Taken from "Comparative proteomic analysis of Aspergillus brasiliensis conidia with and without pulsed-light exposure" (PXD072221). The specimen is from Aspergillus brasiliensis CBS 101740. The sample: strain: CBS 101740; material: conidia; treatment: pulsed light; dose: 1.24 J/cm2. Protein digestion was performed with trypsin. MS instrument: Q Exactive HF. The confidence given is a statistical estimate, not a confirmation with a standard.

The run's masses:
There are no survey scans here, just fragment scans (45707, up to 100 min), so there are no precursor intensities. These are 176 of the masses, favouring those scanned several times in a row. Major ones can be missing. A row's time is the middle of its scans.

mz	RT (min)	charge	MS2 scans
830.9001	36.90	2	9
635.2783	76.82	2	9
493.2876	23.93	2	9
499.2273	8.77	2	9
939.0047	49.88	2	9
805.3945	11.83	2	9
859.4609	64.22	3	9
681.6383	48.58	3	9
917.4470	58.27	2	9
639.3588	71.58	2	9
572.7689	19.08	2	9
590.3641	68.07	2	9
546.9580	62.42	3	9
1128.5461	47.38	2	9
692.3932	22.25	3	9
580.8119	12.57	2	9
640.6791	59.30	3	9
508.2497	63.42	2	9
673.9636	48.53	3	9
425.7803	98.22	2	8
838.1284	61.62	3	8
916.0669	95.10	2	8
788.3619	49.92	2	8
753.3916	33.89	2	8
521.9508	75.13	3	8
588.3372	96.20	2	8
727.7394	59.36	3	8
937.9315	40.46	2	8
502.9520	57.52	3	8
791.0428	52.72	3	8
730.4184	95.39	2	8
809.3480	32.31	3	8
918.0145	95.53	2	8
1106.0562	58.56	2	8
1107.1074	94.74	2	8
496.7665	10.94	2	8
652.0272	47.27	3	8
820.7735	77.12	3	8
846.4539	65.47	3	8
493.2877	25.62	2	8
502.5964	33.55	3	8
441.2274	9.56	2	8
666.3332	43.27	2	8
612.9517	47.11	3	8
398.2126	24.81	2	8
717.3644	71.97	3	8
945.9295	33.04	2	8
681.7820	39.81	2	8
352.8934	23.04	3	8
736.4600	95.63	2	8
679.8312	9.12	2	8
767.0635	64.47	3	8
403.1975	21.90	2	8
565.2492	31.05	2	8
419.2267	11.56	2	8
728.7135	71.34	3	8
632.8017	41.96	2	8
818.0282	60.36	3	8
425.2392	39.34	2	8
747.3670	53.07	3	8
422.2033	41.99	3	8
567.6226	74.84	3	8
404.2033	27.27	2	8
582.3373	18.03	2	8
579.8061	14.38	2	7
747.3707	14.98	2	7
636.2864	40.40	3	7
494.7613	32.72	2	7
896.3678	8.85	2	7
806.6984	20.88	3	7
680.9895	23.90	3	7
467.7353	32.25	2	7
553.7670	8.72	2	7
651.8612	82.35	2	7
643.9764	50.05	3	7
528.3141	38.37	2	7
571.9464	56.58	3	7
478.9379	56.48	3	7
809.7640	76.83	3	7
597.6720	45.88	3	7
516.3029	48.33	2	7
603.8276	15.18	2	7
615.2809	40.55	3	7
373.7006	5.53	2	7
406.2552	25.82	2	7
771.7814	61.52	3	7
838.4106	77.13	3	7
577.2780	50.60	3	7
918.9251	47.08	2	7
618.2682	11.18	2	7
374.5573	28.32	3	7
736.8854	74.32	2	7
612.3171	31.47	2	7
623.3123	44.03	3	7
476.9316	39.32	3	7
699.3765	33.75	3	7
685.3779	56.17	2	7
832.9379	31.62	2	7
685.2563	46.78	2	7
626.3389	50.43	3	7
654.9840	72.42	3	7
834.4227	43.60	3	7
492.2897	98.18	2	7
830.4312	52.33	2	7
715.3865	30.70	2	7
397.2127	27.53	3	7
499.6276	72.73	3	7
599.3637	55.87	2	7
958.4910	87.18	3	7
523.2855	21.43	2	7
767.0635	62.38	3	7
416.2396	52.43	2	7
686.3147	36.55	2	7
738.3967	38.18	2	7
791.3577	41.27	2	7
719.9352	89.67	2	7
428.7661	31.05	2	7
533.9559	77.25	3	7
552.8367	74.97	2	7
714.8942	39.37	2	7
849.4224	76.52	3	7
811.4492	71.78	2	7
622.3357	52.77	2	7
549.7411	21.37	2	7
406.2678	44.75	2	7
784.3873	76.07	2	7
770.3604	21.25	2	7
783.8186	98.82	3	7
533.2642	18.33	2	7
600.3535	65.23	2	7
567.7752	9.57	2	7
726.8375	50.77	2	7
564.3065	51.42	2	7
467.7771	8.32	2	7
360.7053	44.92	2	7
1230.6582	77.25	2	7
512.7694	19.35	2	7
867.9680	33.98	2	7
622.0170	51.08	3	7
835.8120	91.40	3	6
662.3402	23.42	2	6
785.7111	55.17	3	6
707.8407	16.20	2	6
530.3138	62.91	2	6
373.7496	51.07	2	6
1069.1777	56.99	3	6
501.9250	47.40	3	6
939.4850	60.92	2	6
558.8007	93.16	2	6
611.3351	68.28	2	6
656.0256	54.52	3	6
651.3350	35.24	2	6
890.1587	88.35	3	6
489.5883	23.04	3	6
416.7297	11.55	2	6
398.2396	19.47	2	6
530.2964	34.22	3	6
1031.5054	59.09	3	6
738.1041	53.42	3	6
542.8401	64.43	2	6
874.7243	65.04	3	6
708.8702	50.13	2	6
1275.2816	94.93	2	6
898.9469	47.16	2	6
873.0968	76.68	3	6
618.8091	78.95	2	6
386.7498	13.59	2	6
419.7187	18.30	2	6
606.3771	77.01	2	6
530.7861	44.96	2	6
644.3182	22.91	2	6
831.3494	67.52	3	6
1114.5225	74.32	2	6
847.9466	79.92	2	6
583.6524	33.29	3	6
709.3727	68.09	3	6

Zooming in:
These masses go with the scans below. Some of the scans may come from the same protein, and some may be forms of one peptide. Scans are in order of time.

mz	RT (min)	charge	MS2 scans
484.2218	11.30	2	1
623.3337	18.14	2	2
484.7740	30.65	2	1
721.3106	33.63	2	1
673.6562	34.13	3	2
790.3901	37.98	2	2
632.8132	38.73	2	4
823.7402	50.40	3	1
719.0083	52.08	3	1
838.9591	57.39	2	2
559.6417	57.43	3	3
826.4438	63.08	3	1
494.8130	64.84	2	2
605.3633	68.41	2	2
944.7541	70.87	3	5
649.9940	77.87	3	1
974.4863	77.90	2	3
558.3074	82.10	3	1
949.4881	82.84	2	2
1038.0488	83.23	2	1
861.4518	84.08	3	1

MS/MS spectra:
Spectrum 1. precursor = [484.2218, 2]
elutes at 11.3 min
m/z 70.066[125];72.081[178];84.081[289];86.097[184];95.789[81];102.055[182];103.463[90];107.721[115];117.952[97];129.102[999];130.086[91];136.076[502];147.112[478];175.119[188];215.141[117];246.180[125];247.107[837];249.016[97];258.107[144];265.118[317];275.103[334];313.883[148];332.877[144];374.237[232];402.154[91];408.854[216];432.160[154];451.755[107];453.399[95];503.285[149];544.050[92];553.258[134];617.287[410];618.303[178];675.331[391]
What each peak is: 147.112: y_1, 246.180: y_2, 374.237: y_4, 503.285: y_5, 618.303: y_6, 675.331: y_7, 129.102: y_1-H2O, 130.086: y_1-NH3, 275.103: b_2-H2O, 102.055: a_1, 265.118: a_2, 258.107: int EGA, 72.081: immonium V, 84.081: immonium K-NH3, 136.076: immonium Y
Interpretation: EYGDEGAVK - 0.99
Source protein: Obg-like ATPase 1 (ASPBRDRAFT_122179, A0A1L9UQP3)

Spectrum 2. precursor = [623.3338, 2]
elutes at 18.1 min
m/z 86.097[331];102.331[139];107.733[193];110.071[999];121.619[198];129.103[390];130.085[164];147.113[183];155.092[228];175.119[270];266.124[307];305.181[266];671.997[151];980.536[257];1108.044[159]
What each peak is: 147.113: y_1, 305.181: y_3, 980.536: y_9, 266.124: b_2, 129.103: y_1-H2O, 130.085: y_1-NH3, 86.097: immonium L/I, 110.071: immonium H
Interpretation: HQLGLYQTTGK - 0.90
Source protein: Small COPII coat GTPase SAR1 (ASPBRDRAFT_120567, A0A1L9UTL6)

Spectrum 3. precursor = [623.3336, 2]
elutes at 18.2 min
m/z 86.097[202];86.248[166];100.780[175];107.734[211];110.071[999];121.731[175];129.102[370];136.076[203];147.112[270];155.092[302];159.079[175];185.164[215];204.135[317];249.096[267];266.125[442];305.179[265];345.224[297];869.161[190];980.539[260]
Same precursor as scan 2 and at about the same time. The peaks in common include scan 2's b_2, y_1, y_3 and y_9.
What each peak is: 147.112: y_1, 204.135: y_2, 305.179: y_3, 980.539: y_9, 266.125: b_2, 129.102: y_1-H2O, 249.096: b_2-NH3, 86.097: immonium L/I, 110.071: immonium H, 136.076: immonium Y
Interpretation: HQLGLYQTTGK - 0.90
Source protein: Small COPII coat GTPase SAR1 (ASPBRDRAFT_120567, A0A1L9UTL6)

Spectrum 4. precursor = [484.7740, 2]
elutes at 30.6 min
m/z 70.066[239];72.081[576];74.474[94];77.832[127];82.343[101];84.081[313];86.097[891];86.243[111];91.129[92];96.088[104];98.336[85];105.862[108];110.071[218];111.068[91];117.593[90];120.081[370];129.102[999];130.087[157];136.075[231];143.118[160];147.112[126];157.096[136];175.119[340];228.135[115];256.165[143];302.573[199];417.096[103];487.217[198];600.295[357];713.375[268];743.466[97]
What each peak is: nothing assigned
Interpretation: unassigned

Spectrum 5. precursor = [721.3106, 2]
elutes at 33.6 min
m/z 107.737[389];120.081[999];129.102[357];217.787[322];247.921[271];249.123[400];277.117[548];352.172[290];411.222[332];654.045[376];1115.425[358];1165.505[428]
What each peak is: 1165.505: y_10, 277.117: b_2, 129.102: y_1-H2O, 249.123: a_2, 120.081: immonium F
Interpretation: FESEEAALEEC[+57.0215]K - 0.60
Source protein: Obg-like ATPase 1 (ASPBRDRAFT_122179, A0A1L9UQP3), if the peptide is right

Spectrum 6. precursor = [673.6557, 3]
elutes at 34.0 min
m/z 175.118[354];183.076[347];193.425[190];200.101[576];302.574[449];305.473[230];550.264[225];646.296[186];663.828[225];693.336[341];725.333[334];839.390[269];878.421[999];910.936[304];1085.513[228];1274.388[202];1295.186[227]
What each peak is: 175.118: y_1, 550.264: y_4, 725.333: y_12(2+), 839.390: y_14(2+), 200.101: b_2, 693.336: y_12-CH4SO(2+), 183.076: b_2-NH3
Interpretation: AQAALDTANRNDLDIM[+15.9949]DR - 0.90
Source protein: 26S proteasome regulatory subunit 4 homolog (ASPBRDRAFT_57964, A0A1L9UAB2)

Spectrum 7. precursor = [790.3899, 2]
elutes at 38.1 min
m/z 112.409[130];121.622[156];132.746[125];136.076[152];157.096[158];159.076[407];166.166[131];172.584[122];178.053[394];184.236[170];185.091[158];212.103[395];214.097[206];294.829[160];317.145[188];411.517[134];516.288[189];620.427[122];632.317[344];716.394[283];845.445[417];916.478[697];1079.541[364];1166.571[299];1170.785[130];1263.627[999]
What each peak is: 1263.627: y_12, 317.145: b_2, 632.317: b_5, 916.478: b_8
Interpretation: C[+57.0215]RTITAVNGTEAMR - 0.35
Source protein: non-specific serine/threonine protein kinase (ASPBRDRAFT_198553, A0A1L9UBQ0), if the peptide is right

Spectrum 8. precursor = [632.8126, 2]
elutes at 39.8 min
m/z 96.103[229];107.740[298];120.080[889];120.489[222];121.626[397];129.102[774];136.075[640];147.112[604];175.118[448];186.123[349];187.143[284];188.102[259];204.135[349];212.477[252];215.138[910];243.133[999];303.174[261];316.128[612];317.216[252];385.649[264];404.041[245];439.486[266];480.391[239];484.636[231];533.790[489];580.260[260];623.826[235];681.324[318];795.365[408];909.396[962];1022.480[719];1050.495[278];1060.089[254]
What each peak is: 175.118: y_1, 681.324: y_5, 795.365: y_6, 909.396: y_7, 1022.480: y_8, 243.133: b_2, 215.138: a_2, 120.080: immonium F
Interpretation: IEINNTFEER - 0.99
Source protein: Vacuolar ATP synthase subunit E (ASPBRDRAFT_645498, A0A1L9UE29)

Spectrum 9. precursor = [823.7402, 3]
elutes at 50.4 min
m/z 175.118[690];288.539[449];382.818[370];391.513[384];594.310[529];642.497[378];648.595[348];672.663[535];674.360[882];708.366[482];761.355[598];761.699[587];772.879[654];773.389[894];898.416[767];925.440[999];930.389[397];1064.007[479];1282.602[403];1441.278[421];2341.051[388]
What each peak is: 175.118: y_1, 674.360: y_6, 594.310: y_10(2+), 708.366: y_12(2+), 772.879: y_13(2+), 925.440: b_9, 1282.602: b_12, 898.416: b_16(2+), 1064.007: b_19(2+)
Interpretation: VAPADREADELDRDLEPSFPAR - 0.90
Source protein: Mitochondrial glyco protein (ASPBRDRAFT_196173, A0A1L9UK97)

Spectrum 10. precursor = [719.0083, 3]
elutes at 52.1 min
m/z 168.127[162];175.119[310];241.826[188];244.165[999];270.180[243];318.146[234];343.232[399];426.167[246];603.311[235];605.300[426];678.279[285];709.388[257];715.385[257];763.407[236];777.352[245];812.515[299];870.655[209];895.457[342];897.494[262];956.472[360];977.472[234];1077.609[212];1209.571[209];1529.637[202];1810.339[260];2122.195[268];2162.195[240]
What each peak is: 175.119: y_1, 678.279: y_5, 777.352: y_6, 715.385: b_6
Interpretation: VHDHLLLEEEYVENMER - 0.90
Source protein: 26S proteasome regulatory subunit 4 homolog (ASPBRDRAFT_57964, A0A1L9UAB2)

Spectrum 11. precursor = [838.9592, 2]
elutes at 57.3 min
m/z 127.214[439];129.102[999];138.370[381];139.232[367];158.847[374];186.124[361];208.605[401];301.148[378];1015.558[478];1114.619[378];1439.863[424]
What each peak is: 1015.558: y_9, 1114.619: y_10, 186.124: b_2, 301.148: b_3, 129.102: y_1-H2O
Interpretation: GKDYVVEDGDILLIK - 0.90
Source protein: Obg-like ATPase 1 (ASPBRDRAFT_122179, A0A1L9UQP3)

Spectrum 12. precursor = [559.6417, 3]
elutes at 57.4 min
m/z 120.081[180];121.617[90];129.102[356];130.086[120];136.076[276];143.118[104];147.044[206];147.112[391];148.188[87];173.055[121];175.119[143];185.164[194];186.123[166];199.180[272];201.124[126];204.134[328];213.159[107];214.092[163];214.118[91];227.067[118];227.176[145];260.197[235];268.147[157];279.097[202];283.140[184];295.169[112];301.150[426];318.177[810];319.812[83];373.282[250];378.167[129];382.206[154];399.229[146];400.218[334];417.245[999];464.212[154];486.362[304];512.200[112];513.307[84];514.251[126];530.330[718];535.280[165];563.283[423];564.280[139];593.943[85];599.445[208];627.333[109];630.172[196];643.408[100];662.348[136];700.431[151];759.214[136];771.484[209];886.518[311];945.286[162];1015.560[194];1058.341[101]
The same neutral mass as scan 11, at another charge and at about the same time. The peaks in common include that scan's b_2, b_3 and y_9.
What each peak is: 147.112: y_1, 260.197: y_2, 373.282: y_3, 486.362: y_4, 599.445: y_5, 771.484: y_7, 886.518: y_8, 1015.560: y_9, 186.123: b_2, 301.150: b_3, 464.212: b_4, 563.283: b_5, 662.348: b_6, 129.102: y_1-H2O, 130.086: y_1-NH3, 283.140: b_3-H2O, 378.167: int DYV, 136.076: immonium Y
Interpretation: GKDYVVEDGDILLIK - 0.99
Source protein: Obg-like ATPase 1 (ASPBRDRAFT_122179, A0A1L9UQP3)

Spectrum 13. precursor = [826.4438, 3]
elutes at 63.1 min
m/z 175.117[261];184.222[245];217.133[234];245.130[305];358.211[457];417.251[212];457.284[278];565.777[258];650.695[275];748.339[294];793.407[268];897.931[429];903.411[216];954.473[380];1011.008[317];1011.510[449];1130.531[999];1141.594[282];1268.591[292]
What each peak is: 175.117: y_1, 417.251: y_3, 748.339: y_6, 1130.531: y_10, 565.777: y_10(2+), 897.931: y_16(2+), 954.473: y_17(2+), 1011.008: y_18(2+), 457.284: b_4, 358.211: int PFL, 1011.510: y_18(2+)+i
Interpretation: VPFLILGNKIDHPDAVSEDELR - 0.90
Source protein: Small COPII coat GTPase SAR1 (ASPBRDRAFT_120567, A0A1L9UTL6)

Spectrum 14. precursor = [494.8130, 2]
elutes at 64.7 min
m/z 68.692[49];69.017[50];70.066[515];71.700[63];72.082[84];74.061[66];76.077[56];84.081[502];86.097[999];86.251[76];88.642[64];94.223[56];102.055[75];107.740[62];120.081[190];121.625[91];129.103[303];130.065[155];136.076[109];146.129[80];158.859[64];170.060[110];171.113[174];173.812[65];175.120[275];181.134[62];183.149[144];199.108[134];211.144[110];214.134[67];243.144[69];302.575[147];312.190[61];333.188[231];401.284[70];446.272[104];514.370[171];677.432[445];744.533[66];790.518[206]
What each peak is: 175.120: y_1, 401.284: y_3, 514.370: y_4, 677.432: y_5, 790.518: y_6, 199.108: b_2, 312.190: b_3, 74.061: a_1, 171.113: a_2, 183.149: int PL-CO, 211.144: int PL, 70.066: immonium P, 86.097: immonium L/I, 136.076: immonium Y
Interpretation: TPLYLLIR - 0.99
Source protein: Twinfilin (ASPBRDRAFT_59170, A0A1L9U670)

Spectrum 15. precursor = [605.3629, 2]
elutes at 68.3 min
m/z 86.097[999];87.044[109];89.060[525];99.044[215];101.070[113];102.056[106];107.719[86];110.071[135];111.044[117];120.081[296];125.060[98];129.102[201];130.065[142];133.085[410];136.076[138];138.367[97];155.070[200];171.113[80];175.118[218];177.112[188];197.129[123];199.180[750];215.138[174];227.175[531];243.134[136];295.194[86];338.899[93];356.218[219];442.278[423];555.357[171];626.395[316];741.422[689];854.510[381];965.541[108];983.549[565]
What each peak is: 175.118: y_1, 442.278: y_4, 555.357: y_5, 626.395: y_6, 741.422: y_7, 854.510: y_8, 983.549: y_9, 227.175: b_2, 356.218: b_3, 965.541: y_9-H2O, 199.180: a_2, 171.113: int AV, 215.138: int LE-CO, 243.134: int LE, 86.097: immonium L/I, 102.056: immonium E
Interpretation: LLEIDALPAVR - 0.99
Source protein: Vacuolar ATP synthase subunit E (ASPBRDRAFT_645498, A0A1L9UE29)

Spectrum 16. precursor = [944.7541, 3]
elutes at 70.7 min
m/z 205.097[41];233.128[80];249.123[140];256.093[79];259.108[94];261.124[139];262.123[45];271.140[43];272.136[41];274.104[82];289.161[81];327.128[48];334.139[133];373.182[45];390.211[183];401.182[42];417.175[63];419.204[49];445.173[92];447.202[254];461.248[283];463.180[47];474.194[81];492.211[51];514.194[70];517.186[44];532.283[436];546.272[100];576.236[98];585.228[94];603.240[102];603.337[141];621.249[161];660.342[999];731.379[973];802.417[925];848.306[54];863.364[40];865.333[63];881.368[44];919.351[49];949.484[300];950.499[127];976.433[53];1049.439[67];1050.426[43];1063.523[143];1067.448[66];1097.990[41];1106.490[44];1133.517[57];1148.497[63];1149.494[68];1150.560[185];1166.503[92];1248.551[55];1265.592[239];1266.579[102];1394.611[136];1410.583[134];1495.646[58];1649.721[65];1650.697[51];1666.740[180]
What each peak is: 1149.494: b_11, 1248.551: y_21-H2O(2+)
Interpretation: NSNNGTTQFANNEFFSPM[+15.9949]NRYFGR isolated at M+3 - 0.30 or NSNN[+0.9840]GTTQFANNEFFSPM[+15.9949]NRYFGR isolated at M+2 - 0.15
The 1 Da shift has two readings: isotope or deamidation.
Source protein: Uncharacterized protein (ASPBRDRAFT_37494, A0A1L9V2Y0), if the peptide is right

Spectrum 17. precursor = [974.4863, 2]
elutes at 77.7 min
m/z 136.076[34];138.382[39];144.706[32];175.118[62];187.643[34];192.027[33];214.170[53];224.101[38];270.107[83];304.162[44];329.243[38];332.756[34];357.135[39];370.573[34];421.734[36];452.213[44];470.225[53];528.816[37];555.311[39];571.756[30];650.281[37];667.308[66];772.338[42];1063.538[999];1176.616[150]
What each peak is: 175.118: y_1, 304.162: y_2, 667.308: y_5, 1063.538: y_9, 1176.616: y_10, 772.338: b_8, 650.281: y_5-NH3, 270.107: int PGD, 470.225: int PGDSL
Interpretation: TNSPGDSLIPISVSFEER - 0.90
Source protein: Obg-like ATPase 1 (ASPBRDRAFT_122179, A0A1L9UQP3)

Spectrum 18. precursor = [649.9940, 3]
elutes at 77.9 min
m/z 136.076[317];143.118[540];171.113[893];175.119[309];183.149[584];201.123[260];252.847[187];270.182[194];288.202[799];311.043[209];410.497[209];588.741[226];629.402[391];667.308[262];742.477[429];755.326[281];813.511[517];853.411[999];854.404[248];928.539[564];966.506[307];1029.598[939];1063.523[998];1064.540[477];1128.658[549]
The same neutral mass as scan 17, in a different charge state and at about the same time. Recurring here: scan 17's y_1, y_5 and y_9.
What each peak is: 175.119: y_1, 667.308: y_5, 853.411: y_7, 966.506: y_8, 1063.523: y_9, 755.326: b_8-NH3
Interpretation: TNSPGDSLIPISVSFEER - 0.90
Source protein: Obg-like ATPase 1 (ASPBRDRAFT_122179, A0A1L9UQP3)

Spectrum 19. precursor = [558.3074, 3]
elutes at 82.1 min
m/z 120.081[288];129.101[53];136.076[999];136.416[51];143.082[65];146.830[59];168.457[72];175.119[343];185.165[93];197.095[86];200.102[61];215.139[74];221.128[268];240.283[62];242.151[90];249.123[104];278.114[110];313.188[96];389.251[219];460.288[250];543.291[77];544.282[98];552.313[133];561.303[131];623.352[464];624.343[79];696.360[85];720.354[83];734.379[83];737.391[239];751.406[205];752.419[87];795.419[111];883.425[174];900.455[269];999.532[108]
What each peak is: 175.119: y_1, 389.251: y_3, 460.288: y_4, 623.352: y_5, 737.391: y_6, 900.455: y_7, 999.532: y_8, 249.123: b_2, 561.303: b_5, 883.425: y_7-NH3, 543.291: b_5-H2O, 544.282: b_5-NH3, 221.128: a_2, 200.102: int QA, 215.139: int TL, 242.151: int IQ, 278.114: int YN, 313.188: int IQA, 120.081: immonium F, 136.076: immonium Y
Interpretation: TFIQAIVYNYATLR - 0.99
Source protein: Obg-like ATPase 1 (ASPBRDRAFT_122179, A0A1L9UQP3)

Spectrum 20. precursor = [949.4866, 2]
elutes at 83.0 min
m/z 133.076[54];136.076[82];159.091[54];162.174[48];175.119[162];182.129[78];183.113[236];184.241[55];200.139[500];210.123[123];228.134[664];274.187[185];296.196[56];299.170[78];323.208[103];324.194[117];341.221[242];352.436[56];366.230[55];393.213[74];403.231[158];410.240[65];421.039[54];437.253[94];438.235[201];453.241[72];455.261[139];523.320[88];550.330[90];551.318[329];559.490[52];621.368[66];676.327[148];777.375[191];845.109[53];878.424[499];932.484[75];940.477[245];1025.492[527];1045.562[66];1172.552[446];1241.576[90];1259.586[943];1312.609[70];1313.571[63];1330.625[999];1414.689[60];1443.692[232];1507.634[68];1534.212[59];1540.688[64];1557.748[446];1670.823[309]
What each peak is: 175.119: y_1, 274.187: y_2, 403.231: y_3, 676.327: y_6, 777.375: y_7, 878.424: y_8, 1025.492: y_9, 1172.552: y_10, 1259.586: y_11, 1330.625: y_12, 1443.692: y_13, 1557.748: y_14, 1670.823: y_15, 228.134: b_2, 341.221: b_3, 455.261: b_4, 1241.576: y_11-H2O, 1312.609: y_12-H2O, 210.123: b_2-H2O, 323.208: b_3-H2O, 324.194: b_3-NH3, 437.253: b_4-H2O, 438.235: b_4-NH3, 550.330: b_5-H2O, 551.318: b_5-NH3, 621.368: b_6-H2O, 200.139: a_2, 940.477: precursor-H2O(2+), 299.170: int NLA
Interpretation: QVLNLASFFTTGTDEVR - 0.99
Source protein: Obg-like ATPase 1 (ASPBRDRAFT_122179, A0A1L9UQP3)

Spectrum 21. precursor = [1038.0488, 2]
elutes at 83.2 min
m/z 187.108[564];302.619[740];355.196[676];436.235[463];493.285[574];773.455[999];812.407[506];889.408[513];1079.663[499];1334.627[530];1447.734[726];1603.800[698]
What each peak is: 773.455: y_7, 1334.627: y_12, 1447.734: y_13, 1603.800: y_15, 187.108: b_2, 355.196: b_4-H2O
Interpretation: SVSVVGVLTEESDPLVSVMK - 0.90
Source protein: 26S proteasome regulatory subunit 4 homolog (ASPBRDRAFT_57964, A0A1L9UAB2)

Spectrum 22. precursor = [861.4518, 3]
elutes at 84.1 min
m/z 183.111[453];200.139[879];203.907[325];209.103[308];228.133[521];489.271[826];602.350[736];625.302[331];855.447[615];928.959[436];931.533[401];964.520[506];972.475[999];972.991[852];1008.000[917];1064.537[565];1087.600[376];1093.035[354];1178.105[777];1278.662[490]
What each peak is: 1087.600: y_8, 855.447: y_14(2+), 928.959: y_15(2+), 972.475: y_16(2+), 1008.000: y_17(2+), 1064.537: y_18(2+), 1178.105: y_20(2+), 228.133: b_2, 200.139: a_2
Interpretation: QVLNLASFFTTGTDEVRQWTIR - 0.90
Source protein: Obg-like ATPase 1 (ASPBRDRAFT_122179, A0A1L9UQP3)

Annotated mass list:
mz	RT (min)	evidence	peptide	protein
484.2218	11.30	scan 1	EYGDEGAVK	Obg-like ATPase 1 (A0A1L9UQP3)
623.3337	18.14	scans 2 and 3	HQLGLYQTTGK	Small COPII coat GTPase SAR1 (A0A1L9UTL6)
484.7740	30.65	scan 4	no label	-
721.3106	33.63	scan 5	FESEEAALEEC[+57.0215]K (uncertain)	Obg-like ATPase 1 (A0A1L9UQP3), if the peptide is right
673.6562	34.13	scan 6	AQAALDTANRNDLDIM[+15.9949]DR	26S proteasome regulatory subunit 4 homolog (A0A1L9UAB2)
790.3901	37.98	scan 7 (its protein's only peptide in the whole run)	C[+57.0215]RTITAVNGTEAMR (only a guess)	non-specific serine/threonine protein kinase (A0A1L9UBQ0), if the peptide is right (rests on one peptide)
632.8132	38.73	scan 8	IEINNTFEER	Vacuolar ATP synthase subunit E (A0A1L9UE29)
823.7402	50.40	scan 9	VAPADREADELDRDLEPSFPAR	Mitochondrial glyco protein (A0A1L9UK97)
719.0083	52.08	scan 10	VHDHLLLEEEYVENMER	26S proteasome regulatory subunit 4 homolog (A0A1L9UAB2)
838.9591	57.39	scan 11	GKDYVVEDGDILLIK	Obg-like ATPase 1 (A0A1L9UQP3)
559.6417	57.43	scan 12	GKDYVVEDGDILLIK	Obg-like ATPase 1 (A0A1L9UQP3)
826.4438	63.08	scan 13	VPFLILGNKIDHPDAVSEDELR	Small COPII coat GTPase SAR1 (A0A1L9UTL6)
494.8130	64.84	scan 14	TPLYLLIR	Twinfilin (A0A1L9U670)
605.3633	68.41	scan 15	LLEIDALPAVR	Vacuolar ATP synthase subunit E (A0A1L9UE29)
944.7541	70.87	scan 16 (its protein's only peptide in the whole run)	NSNNGTTQFANNEFFSPM[+15.9949]NRYFGR isolated at M+3 (only a guess)	Uncharacterized protein (A0A1L9V2Y0), if the peptide is right (rests on one peptide)
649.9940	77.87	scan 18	TNSPGDSLIPISVSFEER	Obg-like ATPase 1 (A0A1L9UQP3)
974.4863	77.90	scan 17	TNSPGDSLIPISVSFEER	Obg-like ATPase 1 (A0A1L9UQP3)
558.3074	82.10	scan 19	TFIQAIVYNYATLR	Obg-like ATPase 1 (A0A1L9UQP3)
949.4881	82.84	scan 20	QVLNLASFFTTGTDEVR	Obg-like ATPase 1 (A0A1L9UQP3)
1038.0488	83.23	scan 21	SVSVVGVLTEESDPLVSVMK	26S proteasome regulatory subunit 4 homolog (A0A1L9UAB2)
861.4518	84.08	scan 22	QVLNLASFFTTGTDEVRQWTIR	Obg-like ATPase 1 (A0A1L9UQP3)

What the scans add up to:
- Scans 1, 11, 12, 17, 18, 19, 20 and 22: 6 peptides of Obg-like ATPase 1 (ASPBRDRAFT_122179, A0A1L9UQP3). These scans cover residues 254-271, 303-324, 343-365 and 374-388 of its 579 residues. Scan 5 may belong here too.
- Scans 2, 3 and 13: 2 peptides of Small COPII coat GTPase SAR1 (ASPBRDRAFT_120567, A0A1L9UTL6). These scans cover residues 122-154 of its 189 residues.
- Scans 6, 10 and 21: 3 peptides of 26S proteasome regulatory subunit 4 homolog (ASPBRDRAFT_57964, A0A1L9UAB2). These scans cover residues 4-20, 26-43 and 108-127 of its 967 residues.
- Scans 8 and 15: 2 peptides of Vacuolar ATP synthase subunit E (ASPBRDRAFT_645498, A0A1L9UE29). These scans cover residues 195-204 and 207-217 of its 231 residues.